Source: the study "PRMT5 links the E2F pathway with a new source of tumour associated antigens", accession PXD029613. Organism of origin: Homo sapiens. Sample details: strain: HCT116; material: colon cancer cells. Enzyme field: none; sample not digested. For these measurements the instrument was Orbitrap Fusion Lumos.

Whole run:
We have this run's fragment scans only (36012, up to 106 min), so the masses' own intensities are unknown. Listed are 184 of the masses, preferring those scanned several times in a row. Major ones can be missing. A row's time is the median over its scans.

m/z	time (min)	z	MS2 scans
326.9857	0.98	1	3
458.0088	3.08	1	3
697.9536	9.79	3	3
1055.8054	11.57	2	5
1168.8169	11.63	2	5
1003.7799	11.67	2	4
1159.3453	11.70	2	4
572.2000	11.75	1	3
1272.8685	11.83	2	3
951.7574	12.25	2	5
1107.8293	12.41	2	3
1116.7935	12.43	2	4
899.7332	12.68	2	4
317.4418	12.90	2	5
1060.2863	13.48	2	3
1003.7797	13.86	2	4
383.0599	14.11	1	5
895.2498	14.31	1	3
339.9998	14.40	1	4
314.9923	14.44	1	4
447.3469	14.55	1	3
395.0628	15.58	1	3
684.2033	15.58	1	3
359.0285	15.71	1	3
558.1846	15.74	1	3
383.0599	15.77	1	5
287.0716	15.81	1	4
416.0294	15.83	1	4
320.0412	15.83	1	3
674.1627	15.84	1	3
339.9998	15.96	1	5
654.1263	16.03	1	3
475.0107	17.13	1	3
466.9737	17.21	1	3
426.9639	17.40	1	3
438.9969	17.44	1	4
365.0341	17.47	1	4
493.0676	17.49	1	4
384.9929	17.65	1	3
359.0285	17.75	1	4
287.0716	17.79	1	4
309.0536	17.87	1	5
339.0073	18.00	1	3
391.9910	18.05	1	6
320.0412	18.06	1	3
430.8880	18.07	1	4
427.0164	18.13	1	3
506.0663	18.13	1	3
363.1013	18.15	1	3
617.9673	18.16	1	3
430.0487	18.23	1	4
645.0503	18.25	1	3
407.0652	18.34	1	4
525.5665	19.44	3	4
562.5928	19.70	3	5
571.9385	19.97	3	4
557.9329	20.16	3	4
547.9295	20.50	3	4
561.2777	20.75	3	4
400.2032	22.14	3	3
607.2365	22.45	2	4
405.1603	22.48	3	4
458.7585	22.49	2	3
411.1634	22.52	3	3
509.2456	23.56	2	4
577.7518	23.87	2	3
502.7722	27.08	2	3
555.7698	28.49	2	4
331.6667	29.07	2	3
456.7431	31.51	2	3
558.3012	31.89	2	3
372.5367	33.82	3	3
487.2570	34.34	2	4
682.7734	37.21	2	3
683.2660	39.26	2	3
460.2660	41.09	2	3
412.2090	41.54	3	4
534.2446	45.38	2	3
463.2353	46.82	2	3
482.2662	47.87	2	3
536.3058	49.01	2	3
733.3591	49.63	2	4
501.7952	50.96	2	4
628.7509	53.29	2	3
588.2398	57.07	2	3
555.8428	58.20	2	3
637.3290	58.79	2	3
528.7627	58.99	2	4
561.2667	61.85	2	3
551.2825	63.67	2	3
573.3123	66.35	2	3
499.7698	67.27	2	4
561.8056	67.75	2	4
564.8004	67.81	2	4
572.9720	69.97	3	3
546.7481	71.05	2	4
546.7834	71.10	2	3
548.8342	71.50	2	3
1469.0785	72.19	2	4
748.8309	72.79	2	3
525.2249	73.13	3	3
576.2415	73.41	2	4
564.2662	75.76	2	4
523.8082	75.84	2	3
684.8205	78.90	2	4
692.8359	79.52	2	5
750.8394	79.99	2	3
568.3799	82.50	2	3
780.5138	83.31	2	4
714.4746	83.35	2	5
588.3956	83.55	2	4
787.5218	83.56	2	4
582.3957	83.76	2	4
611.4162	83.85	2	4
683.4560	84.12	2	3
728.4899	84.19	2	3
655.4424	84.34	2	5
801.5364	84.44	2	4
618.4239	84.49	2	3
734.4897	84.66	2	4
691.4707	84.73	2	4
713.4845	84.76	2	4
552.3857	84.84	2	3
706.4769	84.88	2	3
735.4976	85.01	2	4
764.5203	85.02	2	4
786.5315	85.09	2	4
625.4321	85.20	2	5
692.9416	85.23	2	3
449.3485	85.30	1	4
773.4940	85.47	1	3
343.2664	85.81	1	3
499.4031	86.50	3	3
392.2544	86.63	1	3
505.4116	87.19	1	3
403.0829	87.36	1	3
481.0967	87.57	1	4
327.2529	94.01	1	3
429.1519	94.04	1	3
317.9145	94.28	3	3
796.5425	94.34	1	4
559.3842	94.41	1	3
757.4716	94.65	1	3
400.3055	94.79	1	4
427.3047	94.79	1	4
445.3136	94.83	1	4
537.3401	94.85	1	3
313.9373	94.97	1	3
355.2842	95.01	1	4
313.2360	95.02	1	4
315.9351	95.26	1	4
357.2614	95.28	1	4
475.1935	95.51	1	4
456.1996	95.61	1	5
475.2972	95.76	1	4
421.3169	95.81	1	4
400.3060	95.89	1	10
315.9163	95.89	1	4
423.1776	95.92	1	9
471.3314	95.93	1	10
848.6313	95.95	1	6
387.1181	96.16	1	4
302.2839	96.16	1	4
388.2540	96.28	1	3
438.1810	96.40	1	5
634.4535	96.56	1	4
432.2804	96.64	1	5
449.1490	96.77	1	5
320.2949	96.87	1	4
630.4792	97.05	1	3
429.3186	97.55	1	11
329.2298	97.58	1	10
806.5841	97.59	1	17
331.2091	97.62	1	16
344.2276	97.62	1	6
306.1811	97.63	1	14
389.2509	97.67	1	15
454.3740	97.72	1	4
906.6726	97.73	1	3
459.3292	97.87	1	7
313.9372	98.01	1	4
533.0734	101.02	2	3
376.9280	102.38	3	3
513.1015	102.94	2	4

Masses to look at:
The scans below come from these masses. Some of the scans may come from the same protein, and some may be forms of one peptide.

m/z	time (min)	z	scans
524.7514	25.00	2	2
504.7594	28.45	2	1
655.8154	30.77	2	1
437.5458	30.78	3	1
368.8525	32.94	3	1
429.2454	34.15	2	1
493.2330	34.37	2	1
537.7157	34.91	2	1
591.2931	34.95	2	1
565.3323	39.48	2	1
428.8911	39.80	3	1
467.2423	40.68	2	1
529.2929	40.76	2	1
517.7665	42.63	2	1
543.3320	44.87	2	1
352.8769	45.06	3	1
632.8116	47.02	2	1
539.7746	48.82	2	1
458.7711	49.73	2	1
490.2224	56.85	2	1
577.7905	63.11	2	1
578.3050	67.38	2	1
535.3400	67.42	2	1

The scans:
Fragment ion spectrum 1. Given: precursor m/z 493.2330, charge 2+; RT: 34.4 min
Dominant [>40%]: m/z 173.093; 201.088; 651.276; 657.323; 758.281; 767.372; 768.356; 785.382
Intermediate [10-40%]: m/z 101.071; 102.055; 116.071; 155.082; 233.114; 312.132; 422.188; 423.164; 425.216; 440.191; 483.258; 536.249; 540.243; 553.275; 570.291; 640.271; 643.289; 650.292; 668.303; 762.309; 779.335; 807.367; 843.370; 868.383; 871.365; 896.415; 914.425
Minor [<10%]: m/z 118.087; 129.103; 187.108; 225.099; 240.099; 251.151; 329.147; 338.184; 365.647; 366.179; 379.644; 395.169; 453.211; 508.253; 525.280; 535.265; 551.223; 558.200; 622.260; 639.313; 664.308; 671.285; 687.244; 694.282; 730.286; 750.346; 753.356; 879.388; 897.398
Ranked matches:
* AEQSSHIDV	0.99
From: Protein virilizer homolog (VIRMA, Q69YN4)
Explained peaks: y(1) (118.09), y(2) (233.11), y(4) (483.26), y(5) (570.29), y(6) (657.32), y(7) (785.38), y(8) (914.43), b(2) (201.09), b(3) (329.15), b(6) (640.27), b(7) (753.36), b(8) (868.38), y(6)-H2O (639.31), y(7)-H2O (767.37), y(7)-NH3 (768.36), y(8)-H2O (896.42), y(8)-NH3 (897.40), b(6)-H2O (622.26), a(2) (173.09), SH internal (225.10), HI internal (251.15), SSH internal (312.13), SHI internal (338.18), HID internal (366.18), SSHI internal (425.22), QSSH internal (440.19), SHID internal (453.21), imm Q (101.07), imm E (102.06)

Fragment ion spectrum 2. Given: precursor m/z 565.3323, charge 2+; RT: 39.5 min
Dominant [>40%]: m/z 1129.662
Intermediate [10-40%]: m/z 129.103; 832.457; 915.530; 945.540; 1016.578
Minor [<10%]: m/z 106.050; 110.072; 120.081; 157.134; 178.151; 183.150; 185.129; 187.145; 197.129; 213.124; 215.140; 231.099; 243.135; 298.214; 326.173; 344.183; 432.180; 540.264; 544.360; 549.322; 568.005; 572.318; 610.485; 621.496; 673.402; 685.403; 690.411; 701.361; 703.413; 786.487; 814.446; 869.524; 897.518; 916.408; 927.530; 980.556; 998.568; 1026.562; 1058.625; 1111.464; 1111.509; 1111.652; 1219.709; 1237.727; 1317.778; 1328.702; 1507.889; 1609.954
Ranked matches:
* LTELEQLRK	0.99
From: Nucleoprotein TPR (TPR, P12270)
Explained peaks: y(4) (544.36), y(5) (673.40), y(6) (786.49), y(7) (915.53), y(8) (1016.58), b(2) (215.14), b(3) (344.18), y(1)-H2O (129.10), y(7)-H2O (897.52), y(8)-H2O (998.57), b(2)-H2O (197.13), b(3)-H2O (326.17), a(2) (187.15), p (1129.66)

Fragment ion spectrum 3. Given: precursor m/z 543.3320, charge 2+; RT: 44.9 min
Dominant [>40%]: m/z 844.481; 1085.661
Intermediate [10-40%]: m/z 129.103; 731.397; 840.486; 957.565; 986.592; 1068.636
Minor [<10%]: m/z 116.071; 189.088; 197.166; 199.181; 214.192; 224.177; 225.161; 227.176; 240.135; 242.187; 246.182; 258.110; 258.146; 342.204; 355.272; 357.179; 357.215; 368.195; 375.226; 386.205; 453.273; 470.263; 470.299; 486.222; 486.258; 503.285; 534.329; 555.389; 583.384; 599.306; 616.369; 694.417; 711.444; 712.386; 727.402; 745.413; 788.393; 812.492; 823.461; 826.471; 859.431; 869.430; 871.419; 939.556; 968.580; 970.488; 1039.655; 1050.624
Ranked matches:
* KIIDIQEKV	0.99
From: Nucleoprotein TPR (TPR, P12270)
Explained peaks: y(2) (246.18), y(3) (375.23), y(4) (503.29), y(5) (616.37), y(6) (731.40), y(7) (844.48), y(8) (957.57), b(2) (242.19), b(3) (355.27), b(4) (470.30), b(5) (583.38), b(6) (711.44), b(7) (840.49), b(8) (968.58), y(3)-H2O (357.22), y(4)-NH3 (486.26), y(7)-H2O (826.47), y(8)-H2O (939.56), b(2)-H2O (224.18), b(2)-NH3 (225.16), b(4)-NH3 (453.27), b(6)-NH3 (694.42), b(7)-NH3 (823.46), a(2) (214.19), a(5) (555.39), a(7) (812.49), p-H2O 2+ (534.33), p (1085.66), II-CO internal (199.18), II internal (227.18), EK-H2O internal (240.14), QE internal (258.11), EK internal (258.15), IID internal (342.20), DIQ internal (357.18), QEK-H2O internal (368.20), QEK internal (386.21), IDIQ internal (470.26), DIQE internal (486.22)

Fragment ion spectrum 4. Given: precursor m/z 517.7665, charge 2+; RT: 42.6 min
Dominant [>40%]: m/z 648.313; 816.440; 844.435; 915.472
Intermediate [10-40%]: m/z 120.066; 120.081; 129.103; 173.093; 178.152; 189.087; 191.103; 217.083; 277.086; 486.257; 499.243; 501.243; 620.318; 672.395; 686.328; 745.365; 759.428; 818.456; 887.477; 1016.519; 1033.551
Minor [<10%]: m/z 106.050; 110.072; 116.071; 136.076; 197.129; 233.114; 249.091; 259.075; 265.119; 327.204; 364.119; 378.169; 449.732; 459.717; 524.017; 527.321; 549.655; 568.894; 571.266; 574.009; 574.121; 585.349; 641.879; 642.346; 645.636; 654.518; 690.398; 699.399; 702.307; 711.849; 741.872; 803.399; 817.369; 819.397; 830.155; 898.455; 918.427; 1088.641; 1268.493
Ranked matches:
* SEQRFPVAT	0.99
From: Telomere-associated protein RIF1 (RIF1, Q5UIP0)
Explained peaks: y(1) (120.07), y(2) (191.10), y(6) (690.40), y(7) (818.46), b(2) (217.08), b(4) (501.24), b(5) (648.31), b(6) (745.37), b(7) (844.44), b(8) (915.47), y(2)-H2O (173.09), a(2) (189.09), a(5) (620.32), a(7) (816.44), a(8) (887.48), PV internal (197.13), imm F (120.08)

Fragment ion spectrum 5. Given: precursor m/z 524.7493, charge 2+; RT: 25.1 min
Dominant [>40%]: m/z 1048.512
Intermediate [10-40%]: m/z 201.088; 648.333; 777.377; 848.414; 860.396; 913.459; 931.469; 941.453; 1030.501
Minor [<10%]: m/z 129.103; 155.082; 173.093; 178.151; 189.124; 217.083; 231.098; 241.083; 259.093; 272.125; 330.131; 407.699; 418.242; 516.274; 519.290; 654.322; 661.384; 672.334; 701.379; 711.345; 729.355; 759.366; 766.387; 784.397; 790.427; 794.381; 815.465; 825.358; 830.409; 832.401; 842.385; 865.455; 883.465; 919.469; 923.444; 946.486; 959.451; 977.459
Ranked matches:
* AEAEETARTA	0.99
From: Cell cycle and apoptosis regulator protein 2 (CCAR2, Q8N163)
Explained peaks: y(4) (418.24), y(5) (519.29), y(6) (648.33), y(7) (777.38), y(8) (848.41), y(9) (977.46), b(2) (201.09), b(3) (272.13), b(9) (959.45), y(7)-H2O (759.37), y(8)-H2O (830.41), a(2) (173.09), EAE internal (330.13)
Probable second peptide in the scan: EEERKGMVA, 2+, precursor 524.76. Ions: y(2) (189.12), b(2) (259.09), y(6) (661.38), b(5) (672.33), b(6) (729.36), y(7) (790.43), b(7) (860.40), y(8) (919.47)

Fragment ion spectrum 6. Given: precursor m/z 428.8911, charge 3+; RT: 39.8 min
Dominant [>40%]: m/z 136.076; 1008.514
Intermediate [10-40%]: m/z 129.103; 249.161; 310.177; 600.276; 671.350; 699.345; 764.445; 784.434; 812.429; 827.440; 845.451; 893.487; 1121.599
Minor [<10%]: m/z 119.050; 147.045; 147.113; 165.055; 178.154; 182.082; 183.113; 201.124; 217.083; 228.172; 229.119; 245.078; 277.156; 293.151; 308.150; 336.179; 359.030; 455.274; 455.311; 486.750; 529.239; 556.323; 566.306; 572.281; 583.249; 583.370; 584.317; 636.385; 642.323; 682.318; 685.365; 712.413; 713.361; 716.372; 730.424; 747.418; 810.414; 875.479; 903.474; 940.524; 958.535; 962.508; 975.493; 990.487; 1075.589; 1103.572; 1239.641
Ranked matches:
* YLDEQRAVKY	0.99
From: DAP3-binding cell death enhancer 1 (DELE1, Q14154)
Explained peaks: y(1) (182.08), y(2) (310.18), y(5) (636.39), y(6) (764.45), y(7) (893.49), y(8) (1008.51), y(9) (1121.60), b(2) (277.16), b(8) (975.49), y(2)-NH3 (293.15), y(6)-NH3 (747.42), y(7)-H2O (875.48), a(2) (249.16), LD-CO internal (201.12), DE-CO internal (217.08), VK internal (228.17), LD internal (229.12), DE internal (245.08), QRAV internal (455.27), RAVK internal (455.31), DEQR internal (529.24), imm Y (136.08)

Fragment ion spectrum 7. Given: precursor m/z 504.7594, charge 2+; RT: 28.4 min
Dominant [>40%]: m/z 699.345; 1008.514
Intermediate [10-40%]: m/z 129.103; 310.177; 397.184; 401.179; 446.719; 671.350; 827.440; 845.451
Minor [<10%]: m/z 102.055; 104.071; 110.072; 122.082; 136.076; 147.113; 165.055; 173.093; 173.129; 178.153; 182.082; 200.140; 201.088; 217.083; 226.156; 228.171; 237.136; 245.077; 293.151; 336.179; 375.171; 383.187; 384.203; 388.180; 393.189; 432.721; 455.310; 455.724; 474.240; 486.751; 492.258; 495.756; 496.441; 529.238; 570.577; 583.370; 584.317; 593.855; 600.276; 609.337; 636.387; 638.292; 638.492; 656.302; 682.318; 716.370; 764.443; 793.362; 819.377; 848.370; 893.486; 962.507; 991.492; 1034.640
Relative to scan 6, this peptide measures about 276.15 Da lighter. The peaks in common include that scan's y(1), y(2), y(5), y(6) and y(7). Moved by the same mass: that scan's b(8) to 699.35 (b(6) here).
Ranked matches:
* DEQRAVKY	0.99
From: DAP3-binding cell death enhancer 1 (DELE1, Q14154)
Explained peaks: y(1) (182.08), y(2) (310.18), y(5) (636.39), y(6) (764.44), y(7) (893.49), b(2) (245.08), b(4) (529.24), b(5) (600.28), b(6) (699.35), b(7) (827.44), y(2)-NH3 (293.15), b(6)-NH3 (682.32), a(2) (217.08), a(6) (671.35), p-H2O 2+ (495.76), p (1008.51), RAVK internal (455.31), imm E (102.06), imm Y (136.08)

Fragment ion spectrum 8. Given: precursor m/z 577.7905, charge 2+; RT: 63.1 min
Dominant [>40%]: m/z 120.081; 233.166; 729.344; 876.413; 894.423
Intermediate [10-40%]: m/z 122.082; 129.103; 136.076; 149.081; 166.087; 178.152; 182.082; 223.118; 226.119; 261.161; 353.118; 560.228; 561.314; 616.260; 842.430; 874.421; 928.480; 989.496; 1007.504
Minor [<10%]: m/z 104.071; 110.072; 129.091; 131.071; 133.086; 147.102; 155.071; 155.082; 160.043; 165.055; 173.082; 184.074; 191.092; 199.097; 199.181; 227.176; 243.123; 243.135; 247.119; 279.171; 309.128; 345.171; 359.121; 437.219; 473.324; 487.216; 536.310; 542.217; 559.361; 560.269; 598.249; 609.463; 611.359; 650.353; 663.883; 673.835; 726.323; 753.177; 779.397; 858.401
Ranked matches:
* FIDENKELF	0.99
From: E3 ubiquitin-protein ligase UBR2 (UBR2, Q8IWV8)
Explained peaks: y(1) (166.09), y(2) (279.17), y(4) (536.31), y(5) (650.35), y(6) (779.40), y(7) (894.42), y(8) (1007.50), b(2) (261.16), b(7) (876.41), b(8) (989.50), b(4)-H2O (487.22), b(7)-H2O (858.40), a(2) (233.17), EL internal (243.14), DEN internal (359.12), imm F (120.08)

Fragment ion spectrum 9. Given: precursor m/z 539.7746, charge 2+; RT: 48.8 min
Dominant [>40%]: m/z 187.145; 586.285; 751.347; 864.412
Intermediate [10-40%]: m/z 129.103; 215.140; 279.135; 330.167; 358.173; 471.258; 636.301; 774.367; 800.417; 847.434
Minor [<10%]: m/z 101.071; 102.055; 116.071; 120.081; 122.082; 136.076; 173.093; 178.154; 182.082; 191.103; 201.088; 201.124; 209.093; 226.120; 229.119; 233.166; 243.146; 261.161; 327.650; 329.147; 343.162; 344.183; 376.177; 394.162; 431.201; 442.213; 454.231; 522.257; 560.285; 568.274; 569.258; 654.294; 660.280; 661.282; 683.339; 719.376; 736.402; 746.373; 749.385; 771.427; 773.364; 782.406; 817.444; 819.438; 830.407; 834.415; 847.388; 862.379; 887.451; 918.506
Ranked matches:
* TIDINKDPY	0.99
From: Splicing factor 3A subunit 2 (SF3A2, Q15428)
Explained peaks: y(1) (182.08), y(2) (279.14), y(3) (394.16), y(4) (522.26), y(5) (636.30), y(6) (749.39), y(7) (864.41), b(2) (215.14), b(3) (330.17), b(7) (800.42), y(7)-NH3 (847.39), b(7)-H2O (782.41), a(2) (187.15), ID-CO internal (201.12), ID internal (229.12), NK internal (243.15), DIN internal (343.16), NKD internal (358.17), DINK internal (471.26), imm Y (136.08)

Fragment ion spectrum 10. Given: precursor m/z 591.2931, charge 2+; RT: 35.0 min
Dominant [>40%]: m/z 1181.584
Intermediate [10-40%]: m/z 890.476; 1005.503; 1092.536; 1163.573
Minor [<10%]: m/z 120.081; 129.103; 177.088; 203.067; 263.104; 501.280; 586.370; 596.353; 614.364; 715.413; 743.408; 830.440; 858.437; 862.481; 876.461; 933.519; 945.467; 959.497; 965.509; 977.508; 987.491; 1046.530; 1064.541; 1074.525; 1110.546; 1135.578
Ranked matches:
* SERKIEFDSA	0.99
From: Dolichyl-diphosphooligosaccharide--protein glycosyltransferase subunit 2 (RPN2, P04844)
Explained peaks: y(2) (177.09), y(8) (965.51), b(4) (501.28), b(5) (614.36), b(6) (743.41), b(7) (890.48), b(8) (1005.50), b(9) (1092.54), b(5)-H2O (596.35), b(8)-H2O (987.49), b(9)-H2O (1074.53), a(5) (586.37), a(6) (715.41), a(7) (862.48), a(8) (977.51), a(9) (1064.54), p (1181.58), imm F (120.08)

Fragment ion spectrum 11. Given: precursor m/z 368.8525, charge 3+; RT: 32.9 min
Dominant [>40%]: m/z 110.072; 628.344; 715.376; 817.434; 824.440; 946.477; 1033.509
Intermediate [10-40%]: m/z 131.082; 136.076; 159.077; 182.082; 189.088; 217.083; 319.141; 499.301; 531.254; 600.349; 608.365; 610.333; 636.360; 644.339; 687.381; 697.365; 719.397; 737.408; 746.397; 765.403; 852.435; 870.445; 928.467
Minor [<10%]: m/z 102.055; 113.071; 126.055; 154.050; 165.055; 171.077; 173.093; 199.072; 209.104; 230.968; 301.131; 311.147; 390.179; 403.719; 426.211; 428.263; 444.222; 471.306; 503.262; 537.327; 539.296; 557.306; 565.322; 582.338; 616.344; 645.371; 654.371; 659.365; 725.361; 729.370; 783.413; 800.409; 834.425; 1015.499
Ranked matches:
* ASEASRLAHY	0.99
From: Histone H2B type 3-B (H2BC26, Q8N257) (or a close relative)
Explained peaks: y(1) (182.08), y(2) (319.14), y(3) (390.18), y(4) (503.26), y(5) (659.37), y(6) (746.40), y(7) (817.43), y(8) (946.48), y(9) (1033.51), b(2) (159.08), b(7) (715.38), y(2)-H2O (301.13), y(6)-NH3 (729.37), y(7)-NH3 (800.41), y(8)-H2O (928.47), y(9)-H2O (1015.50), b(7)-H2O (697.37), a(2) (131.08), a(7) (687.38), SE-CO internal (189.09), SE-H2O internal (199.07), AH internal (209.10), SE internal (217.08), ASRL internal (428.26), EASR internal (444.22), imm E (102.06), imm H (110.07), imm Y (136.08)

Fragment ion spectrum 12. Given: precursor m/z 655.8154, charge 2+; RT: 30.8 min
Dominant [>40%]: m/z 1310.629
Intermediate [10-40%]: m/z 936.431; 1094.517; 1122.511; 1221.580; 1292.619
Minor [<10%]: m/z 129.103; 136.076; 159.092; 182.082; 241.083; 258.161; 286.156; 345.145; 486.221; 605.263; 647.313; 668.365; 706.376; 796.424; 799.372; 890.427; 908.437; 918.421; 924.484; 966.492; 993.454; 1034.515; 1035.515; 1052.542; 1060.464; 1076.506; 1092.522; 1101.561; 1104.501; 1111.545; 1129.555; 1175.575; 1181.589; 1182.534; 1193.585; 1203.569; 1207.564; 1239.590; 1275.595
Ranked matches:
* EEQQQRHWVA	0.99
From: Interferon regulatory factor 2-binding protein 1 (IRF2BP1, Q8IU81)
Explained peaks: y(5) (668.37), y(6) (796.42), y(7) (924.48), y(8) (1052.54), y(9) (1181.59), b(6) (799.37), b(7) (936.43), b(8) (1122.51), b(9) (1221.58), y(8)-NH3 (1035.52), b(2)-H2O (241.08), b(7)-H2O (918.42), b(8)-H2O (1104.50), b(9)-H2O (1203.57), a(7) (908.44), a(8) (1094.52), a(9) (1193.59), p (1310.63), imm W (159.09)

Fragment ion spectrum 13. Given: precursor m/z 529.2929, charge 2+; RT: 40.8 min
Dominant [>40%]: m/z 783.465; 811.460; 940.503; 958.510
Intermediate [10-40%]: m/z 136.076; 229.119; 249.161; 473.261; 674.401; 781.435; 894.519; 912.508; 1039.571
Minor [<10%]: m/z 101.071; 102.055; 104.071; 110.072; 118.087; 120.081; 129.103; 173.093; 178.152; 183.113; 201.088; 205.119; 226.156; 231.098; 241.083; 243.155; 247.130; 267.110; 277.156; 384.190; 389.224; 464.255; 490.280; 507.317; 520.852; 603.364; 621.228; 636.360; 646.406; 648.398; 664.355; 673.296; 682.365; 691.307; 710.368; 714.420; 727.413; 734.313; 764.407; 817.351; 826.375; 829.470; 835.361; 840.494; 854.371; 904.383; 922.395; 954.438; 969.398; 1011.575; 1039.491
Ranked matches:
* YLGRLAHEV	0.99
From: Large ribosomal subunit protein uL13 (RPL13A, P40429)
Explained peaks: y(1) (118.09), y(2) (247.13), y(3) (384.19), y(7) (781.44), y(8) (894.52), b(2) (277.16), b(4) (490.28), b(5) (603.36), b(6) (674.40), b(7) (811.46), b(8) (940.50), y(2)-H2O (229.12), y(7)-NH3 (764.41), a(2) (249.16), a(6) (646.41), a(7) (783.47), a(8) (912.51), HE internal (267.11), imm E (102.06), imm H (110.07), imm Y (136.08)

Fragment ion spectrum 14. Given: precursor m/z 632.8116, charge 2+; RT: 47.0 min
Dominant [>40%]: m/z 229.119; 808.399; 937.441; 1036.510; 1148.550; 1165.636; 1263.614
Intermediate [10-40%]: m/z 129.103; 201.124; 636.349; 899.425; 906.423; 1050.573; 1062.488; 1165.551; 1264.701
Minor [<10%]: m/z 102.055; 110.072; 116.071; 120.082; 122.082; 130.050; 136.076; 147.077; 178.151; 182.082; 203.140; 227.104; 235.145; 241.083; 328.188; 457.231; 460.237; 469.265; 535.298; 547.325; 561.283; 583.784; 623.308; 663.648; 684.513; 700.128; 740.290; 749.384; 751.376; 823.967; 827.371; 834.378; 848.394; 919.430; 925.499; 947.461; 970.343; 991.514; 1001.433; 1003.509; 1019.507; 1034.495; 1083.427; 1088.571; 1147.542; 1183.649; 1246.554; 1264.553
Ranked matches:
* VEVEGDNRYIA	0.99
From: Dolichyl-diphosphooligosaccharide--protein glycosyltransferase subunit 2 (RPN2, P04844)
Explained peaks: y(2) (203.14), y(5) (636.35), y(6) (751.38), y(7) (808.40), y(8) (937.44), y(9) (1036.51), y(10) (1165.55), b(2) (229.12), b(3) (328.19), b(4) (457.23), b(8) (899.43), b(9) (1062.49), y(8)-H2O (919.43), y(10)-H2O (1147.54), a(2) (201.12), a(9) (1034.50), imm E (102.06), imm Y (136.08)

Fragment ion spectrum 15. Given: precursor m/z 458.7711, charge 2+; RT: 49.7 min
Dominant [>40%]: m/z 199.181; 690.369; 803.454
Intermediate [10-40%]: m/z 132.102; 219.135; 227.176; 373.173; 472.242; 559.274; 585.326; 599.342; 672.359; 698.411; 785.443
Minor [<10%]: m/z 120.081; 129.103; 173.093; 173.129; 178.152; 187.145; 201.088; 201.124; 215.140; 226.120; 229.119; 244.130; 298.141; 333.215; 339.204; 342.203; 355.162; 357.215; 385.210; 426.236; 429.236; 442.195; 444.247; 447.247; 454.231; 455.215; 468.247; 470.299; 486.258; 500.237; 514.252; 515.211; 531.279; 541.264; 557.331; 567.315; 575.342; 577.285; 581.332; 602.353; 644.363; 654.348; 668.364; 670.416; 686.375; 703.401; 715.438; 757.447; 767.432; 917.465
Ranked matches:
* IIDKEVSL	0.99
From: SPATS2-like protein (SPATS2L, Q9NUQ6)
Explained peaks: y(1) (132.10), y(2) (219.14), y(4) (447.25), y(5) (575.34), y(6) (690.37), y(7) (803.45), b(2) (227.18), b(3) (342.20), b(4) (470.30), b(5) (599.34), b(6) (698.41), b(7) (785.44), y(2)-H2O (201.12), y(4)-H2O (429.24), y(5)-H2O (557.33), y(6)-H2O (672.36), b(5)-H2O (581.33), b(7)-H2O (767.43), a(2) (199.18), a(6) (670.42), a(7) (757.45), ID internal (229.12), DK internal (244.13), DKE-H2O internal (355.16), IDK internal (357.22), DKE internal (373.17), KEVS internal (444.25), DKEV internal (472.24), IDKE internal (486.26)

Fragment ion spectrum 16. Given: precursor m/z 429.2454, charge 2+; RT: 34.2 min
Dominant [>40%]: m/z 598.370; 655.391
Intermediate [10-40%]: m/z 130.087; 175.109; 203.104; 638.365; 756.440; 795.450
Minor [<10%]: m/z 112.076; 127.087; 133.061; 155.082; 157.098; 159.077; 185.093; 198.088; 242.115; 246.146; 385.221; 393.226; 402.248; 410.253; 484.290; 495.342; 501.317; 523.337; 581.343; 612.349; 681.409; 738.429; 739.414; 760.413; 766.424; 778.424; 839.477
Ranked matches:
* TTGPVRIN	0.99
From: E3 ubiquitin-protein ligase RBBP6 (RBBP6, Q7Z6E9)
Explained peaks: y(1) (133.06), y(2) (246.15), y(3) (402.25), y(4) (501.32), y(5) (598.37), y(6) (655.39), y(7) (756.44), b(2) (203.10), b(6) (612.35), y(3)-NH3 (385.22), y(4)-NH3 (484.29), y(5)-NH3 (581.34), y(6)-NH3 (638.37), y(7)-H2O (738.43), y(7)-NH3 (739.41), b(2)-H2O (185.09), b(3)-H2O (242.12), a(2) (175.11), GP-CO internal (127.09), GP internal (155.08), TG internal (159.08), GPVR internal (410.25)

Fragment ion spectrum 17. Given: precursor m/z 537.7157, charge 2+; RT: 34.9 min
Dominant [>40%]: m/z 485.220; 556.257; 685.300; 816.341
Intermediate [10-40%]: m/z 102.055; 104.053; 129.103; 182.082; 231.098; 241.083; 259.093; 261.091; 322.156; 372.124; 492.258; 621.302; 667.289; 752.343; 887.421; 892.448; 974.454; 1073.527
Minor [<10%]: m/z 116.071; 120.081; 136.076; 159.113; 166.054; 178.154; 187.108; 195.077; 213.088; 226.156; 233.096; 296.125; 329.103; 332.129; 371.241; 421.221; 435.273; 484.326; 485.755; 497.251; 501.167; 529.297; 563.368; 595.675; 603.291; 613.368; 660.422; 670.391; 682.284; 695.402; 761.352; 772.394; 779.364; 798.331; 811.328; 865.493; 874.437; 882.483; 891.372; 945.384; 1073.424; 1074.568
Ranked matches:
* EEMEAYRM(ox)	0.99
From: Pre-mRNA-splicing factor SLU7 (SLU7, O95391)
Explained peaks: y(1) (166.05), y(2) (322.16), y(3) (485.22), y(4) (556.26), y(5) (685.30), y(6) (816.34), y(7) (945.38), b(2) (259.09), y(3)-CH4SO (421.22), y(4)-CH4SO (492.26), y(5)-CH4SO (621.30), y(5)-H2O (667.29), y(6)-CH4SO (752.34), y(6)-H2O (798.33), b(2)-H2O (241.08), b(3)-H2O (372.12), b(4)-H2O (501.17), b(7)-H2O (891.37), a(1) (102.06), a(2) (231.10), EM-CO internal (233.10), EM internal (261.09), MEA internal (332.13), imm M (104.05), imm Y (136.08)

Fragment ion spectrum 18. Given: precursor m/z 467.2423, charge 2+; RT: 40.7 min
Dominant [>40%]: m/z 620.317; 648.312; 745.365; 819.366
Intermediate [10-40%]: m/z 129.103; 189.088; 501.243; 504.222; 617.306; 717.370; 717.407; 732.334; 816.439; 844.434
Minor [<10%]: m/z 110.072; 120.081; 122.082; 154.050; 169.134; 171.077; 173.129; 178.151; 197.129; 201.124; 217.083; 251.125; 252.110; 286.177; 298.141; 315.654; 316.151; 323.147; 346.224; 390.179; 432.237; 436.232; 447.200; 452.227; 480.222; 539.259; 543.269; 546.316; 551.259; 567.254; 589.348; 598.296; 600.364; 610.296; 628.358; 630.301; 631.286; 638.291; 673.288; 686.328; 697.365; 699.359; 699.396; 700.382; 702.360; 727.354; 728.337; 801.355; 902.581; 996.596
Compared with scan 4, this peptide measures about 101.05 Da lighter. Recurring here: that scan's b(2), b(4), b(5), b(6) and b(7). Moved by the same mass: scan 4's y(6) to 589.35 (y(5) here), y(7) to 717.41 (y(6) here).
Ranked matches:
* SEQRFPVA	0.99
From: Telomere-associated protein RIF1 (RIF1, Q5UIP0)
Explained peaks: y(3) (286.18), y(5) (589.35), y(6) (717.41), b(2) (217.08), b(4) (501.24), b(4) 2+ (251.13), b(5) (648.31), b(6) (745.37), b(7) (844.43), y(6)-NH3 (700.38), b(5)-H2O (630.30), b(5)-NH3 (631.29), b(5)-H2O 2+ (315.65), b(6)-H2O (727.35), b(6)-NH3 (728.34), a(2) (189.09), a(5) (620.32), a(6) (717.37), a(7) (816.44), PV-CO internal (169.13), PV internal (197.13), QRF internal (432.24), imm F (120.08)

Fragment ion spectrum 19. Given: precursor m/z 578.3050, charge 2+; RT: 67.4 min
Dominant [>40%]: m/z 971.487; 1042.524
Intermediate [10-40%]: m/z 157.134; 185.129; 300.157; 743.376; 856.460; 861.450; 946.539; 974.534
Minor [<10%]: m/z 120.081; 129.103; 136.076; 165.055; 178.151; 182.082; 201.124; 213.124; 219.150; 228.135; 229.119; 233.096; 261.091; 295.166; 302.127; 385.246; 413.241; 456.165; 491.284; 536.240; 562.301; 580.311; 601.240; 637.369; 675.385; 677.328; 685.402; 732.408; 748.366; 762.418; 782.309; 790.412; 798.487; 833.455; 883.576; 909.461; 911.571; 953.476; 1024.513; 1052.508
Ranked matches:
* LADIYRELY	0.99
From: TAF6-like RNA polymerase II p300/CBP-associated factor-associated factor 65 kDa subunit 6L (TAF6L, Q9Y6J9)
Explained peaks: y(1) (182.08), y(2) (295.17), y(4) (580.31), y(5) (743.38), y(6) (856.46), y(7) (971.49), y(8) (1042.52), b(2) (185.13), b(3) (300.16), b(4) (413.24), b(6) (732.41), b(7) (861.45), b(8) (974.53), y(4)-H2O (562.30), y(7)-H2O (953.48), y(8)-H2O (1024.51), a(2) (157.13), a(4) (385.25), a(7) (833.46), a(8) (946.54), DI-CO internal (201.12), DI internal (229.12), imm Y (136.08)

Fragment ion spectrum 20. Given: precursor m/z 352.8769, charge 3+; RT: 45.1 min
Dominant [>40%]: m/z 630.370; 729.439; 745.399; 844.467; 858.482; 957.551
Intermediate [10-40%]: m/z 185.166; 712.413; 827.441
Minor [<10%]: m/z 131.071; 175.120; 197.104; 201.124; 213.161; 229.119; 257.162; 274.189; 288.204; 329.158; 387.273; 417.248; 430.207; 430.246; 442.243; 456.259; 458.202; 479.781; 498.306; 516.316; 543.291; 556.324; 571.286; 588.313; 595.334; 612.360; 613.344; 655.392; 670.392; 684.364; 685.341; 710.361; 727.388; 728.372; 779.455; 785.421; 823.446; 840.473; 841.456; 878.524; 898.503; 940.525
Ranked matches:
* VLDGRELRV	0.99
From: Serine/arginine-rich splicing factor 2 (SRSF2, Q01130)
Explained peaks: y(2) (274.19), y(3) (387.27), y(4) (516.32), y(6) (729.44), y(7) (844.47), y(8) (957.55), b(2) (213.16), y(2)-NH3 (257.16), y(4)-H2O (498.31), y(5)-NH3 (655.39), y(6)-NH3 (712.41), y(7)-NH3 (827.44), y(8)-NH3 (940.53), a(2) (185.17), LD-CO internal (201.12), LD internal (229.12), DGR internal (329.16), LDGR internal (442.24), GREL internal (456.26), DGRE internal (458.20)

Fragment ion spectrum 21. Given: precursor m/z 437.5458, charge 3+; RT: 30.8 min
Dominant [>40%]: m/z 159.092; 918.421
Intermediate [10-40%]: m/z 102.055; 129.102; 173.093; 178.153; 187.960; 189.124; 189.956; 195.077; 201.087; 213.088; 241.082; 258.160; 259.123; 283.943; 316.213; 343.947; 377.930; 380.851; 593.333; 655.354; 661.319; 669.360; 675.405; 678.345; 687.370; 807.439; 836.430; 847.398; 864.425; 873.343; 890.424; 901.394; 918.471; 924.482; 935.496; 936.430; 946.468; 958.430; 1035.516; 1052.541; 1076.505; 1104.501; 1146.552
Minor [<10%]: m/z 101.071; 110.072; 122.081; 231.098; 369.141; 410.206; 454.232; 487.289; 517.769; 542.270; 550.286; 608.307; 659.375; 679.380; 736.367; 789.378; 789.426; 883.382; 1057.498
Same neutral mass as scan 12, at another charge and at about the same time. Recurring here: that scan's b(7), y(7) and y(8).
Ranked matches:
* EEQQQRHWVA	0.90
From: Interferon regulatory factor 2-binding protein 1 (IRF2BP1, Q8IU81)
Explained peaks: y(2) (189.12), y(7) (924.48), y(8) (1052.54), b(7) (936.43), y(7)-NH3 2+ (454.23), y(8)-NH3 (1035.52), b(2)-H2O (241.08), b(3)-H2O (369.14), b(7)-H2O (918.42), b(8)-H2O (1104.50), a(1) (102.06), a(2) (231.10), QQRH internal (550.29), QRHW internal (608.31), imm Q (101.07), imm H (110.07), imm W (159.09)

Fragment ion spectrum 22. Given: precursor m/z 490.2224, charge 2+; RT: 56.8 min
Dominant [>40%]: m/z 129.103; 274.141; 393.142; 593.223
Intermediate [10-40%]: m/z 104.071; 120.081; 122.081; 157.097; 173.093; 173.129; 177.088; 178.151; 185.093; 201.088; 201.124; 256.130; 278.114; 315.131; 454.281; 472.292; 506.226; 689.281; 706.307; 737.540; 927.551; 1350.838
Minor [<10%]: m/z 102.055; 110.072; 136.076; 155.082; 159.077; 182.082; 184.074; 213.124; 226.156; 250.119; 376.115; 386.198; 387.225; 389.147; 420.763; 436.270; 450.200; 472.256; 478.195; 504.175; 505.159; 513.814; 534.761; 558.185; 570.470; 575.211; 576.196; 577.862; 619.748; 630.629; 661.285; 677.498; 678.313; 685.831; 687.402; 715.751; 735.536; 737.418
Ranked matches:
* AENYDIPSA	0.99
From: Ubiquitin-like modifier-activating enzyme 1 (UBA1, P22314)
Explained peaks: y(2) (177.09), y(3) (274.14), y(4) (387.23), b(2) (201.09), b(3) (315.13), b(4) (478.20), b(5) (593.22), b(6) (706.31), y(2)-H2O (159.08), y(3)-H2O (256.13), b(5)-H2O (575.21), b(5)-NH3 (576.20), b(6)-NH3 (689.28), a(2) (173.09), a(4) (450.20), a(6) (678.31), NYD internal (393.14), NYDI internal (506.23), imm E (102.06), imm Y (136.08)

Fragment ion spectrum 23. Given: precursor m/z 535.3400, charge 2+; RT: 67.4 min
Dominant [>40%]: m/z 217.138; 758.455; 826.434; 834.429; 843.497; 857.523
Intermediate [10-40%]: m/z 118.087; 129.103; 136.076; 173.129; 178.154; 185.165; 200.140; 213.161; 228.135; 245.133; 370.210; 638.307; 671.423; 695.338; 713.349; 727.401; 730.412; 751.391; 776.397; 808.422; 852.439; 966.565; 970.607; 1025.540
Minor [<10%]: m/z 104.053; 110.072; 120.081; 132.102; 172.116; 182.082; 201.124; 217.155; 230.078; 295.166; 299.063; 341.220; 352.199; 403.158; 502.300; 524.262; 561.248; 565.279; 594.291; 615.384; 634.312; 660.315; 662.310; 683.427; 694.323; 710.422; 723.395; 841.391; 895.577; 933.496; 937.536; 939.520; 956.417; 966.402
Ranked matches:
* VLVSGLRGLGV	0.99
From: Ubiquitin-like modifier-activating enzyme 1 (UBA1, P22314)
Explained peaks: y(1) (118.09), y(7) (671.42), y(8) (758.46), y(9) (857.52), y(10) (970.61), b(2) (213.16), b(9) (895.58), a(2) (185.17), GLG internal (228.14)
Probable second peptide in the scan: NDFEFHVY, 2+, precursor 535.73. Ions: y(1) (182.08), b(2) (230.08), y(4) (565.28), y(5) (694.32), y(6) (841.39), y(7) (956.42)

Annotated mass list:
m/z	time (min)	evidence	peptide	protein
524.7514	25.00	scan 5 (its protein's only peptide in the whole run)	AEAEETARTA	CCAR2 (rests on one peptide)
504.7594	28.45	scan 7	DEQRAVKY	DELE1
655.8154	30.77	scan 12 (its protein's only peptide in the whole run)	EEQQQRHWVA	IRF2BP1 (rests on one peptide)
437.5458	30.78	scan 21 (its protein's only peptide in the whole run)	EEQQQRHWVA	IRF2BP1 (rests on one peptide)
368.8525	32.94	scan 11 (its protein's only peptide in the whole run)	ASEASRLAHY	H2BC26 (or a close relative) (rests on one peptide)
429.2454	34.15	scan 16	TTGPVRIN	RBBP6
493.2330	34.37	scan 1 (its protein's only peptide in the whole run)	AEQSSHIDV	VIRMA (rests on one peptide)
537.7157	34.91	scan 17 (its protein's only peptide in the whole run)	EEMEAYRM(ox)	SLU7 (rests on one peptide)
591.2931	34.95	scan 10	SERKIEFDSA	RPN2
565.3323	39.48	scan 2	LTELEQLRK	TPR
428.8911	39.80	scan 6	YLDEQRAVKY	DELE1
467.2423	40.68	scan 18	SEQRFPVA	RIF1
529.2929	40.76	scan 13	YLGRLAHEV	RPL13A
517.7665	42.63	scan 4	SEQRFPVAT	RIF1
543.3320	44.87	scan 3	KIIDIQEKV	TPR
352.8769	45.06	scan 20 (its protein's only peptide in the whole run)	VLDGRELRV	SRSF2 (rests on one peptide)
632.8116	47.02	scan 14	VEVEGDNRYIA	RPN2
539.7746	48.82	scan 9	TIDINKDPY	SF3A2
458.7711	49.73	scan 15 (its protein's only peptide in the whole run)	IIDKEVSL	SPATS2L (rests on one peptide)
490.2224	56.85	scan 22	AENYDIPSA	UBA1
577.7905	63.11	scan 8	FIDENKELF	UBR2
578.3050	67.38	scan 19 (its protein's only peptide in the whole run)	LADIYRELY	TAF6L (rests on one peptide)
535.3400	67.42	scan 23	VLVSGLRGLGV	UBA1

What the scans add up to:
- Scans 2 and 3: 2 peptides of Nucleoprotein TPR (TPR, P12270). These scans cover residues 587-595 and 1420-1428 of its 2363 residues.
- Scans 4 and 18: 2 peptides of Telomere-associated protein RIF1 (RIF1, Q5UIP0). These scans cover residues 692-700 of its 2472 residues.
- Scans 6 and 7: 2 peptides of DAP3-binding cell death enhancer 1 (DELE1, Q14154). These scans cover residues 366-375 of its 515 residues.
- Scans 10 and 14: 2 peptides of Dolichyl-diphosphooligosaccharide--protein glycosyltransferase subunit 2 (RPN2, P04844). These scans cover residues 350-360 and 466-475 of its 631 residues.
- Scans 22 and 23: 2 peptides of Ubiquitin-like modifier-activating enzyme 1 (UBA1, P22314). These scans cover residues 75-85 and 870-878 of its 1058 residues.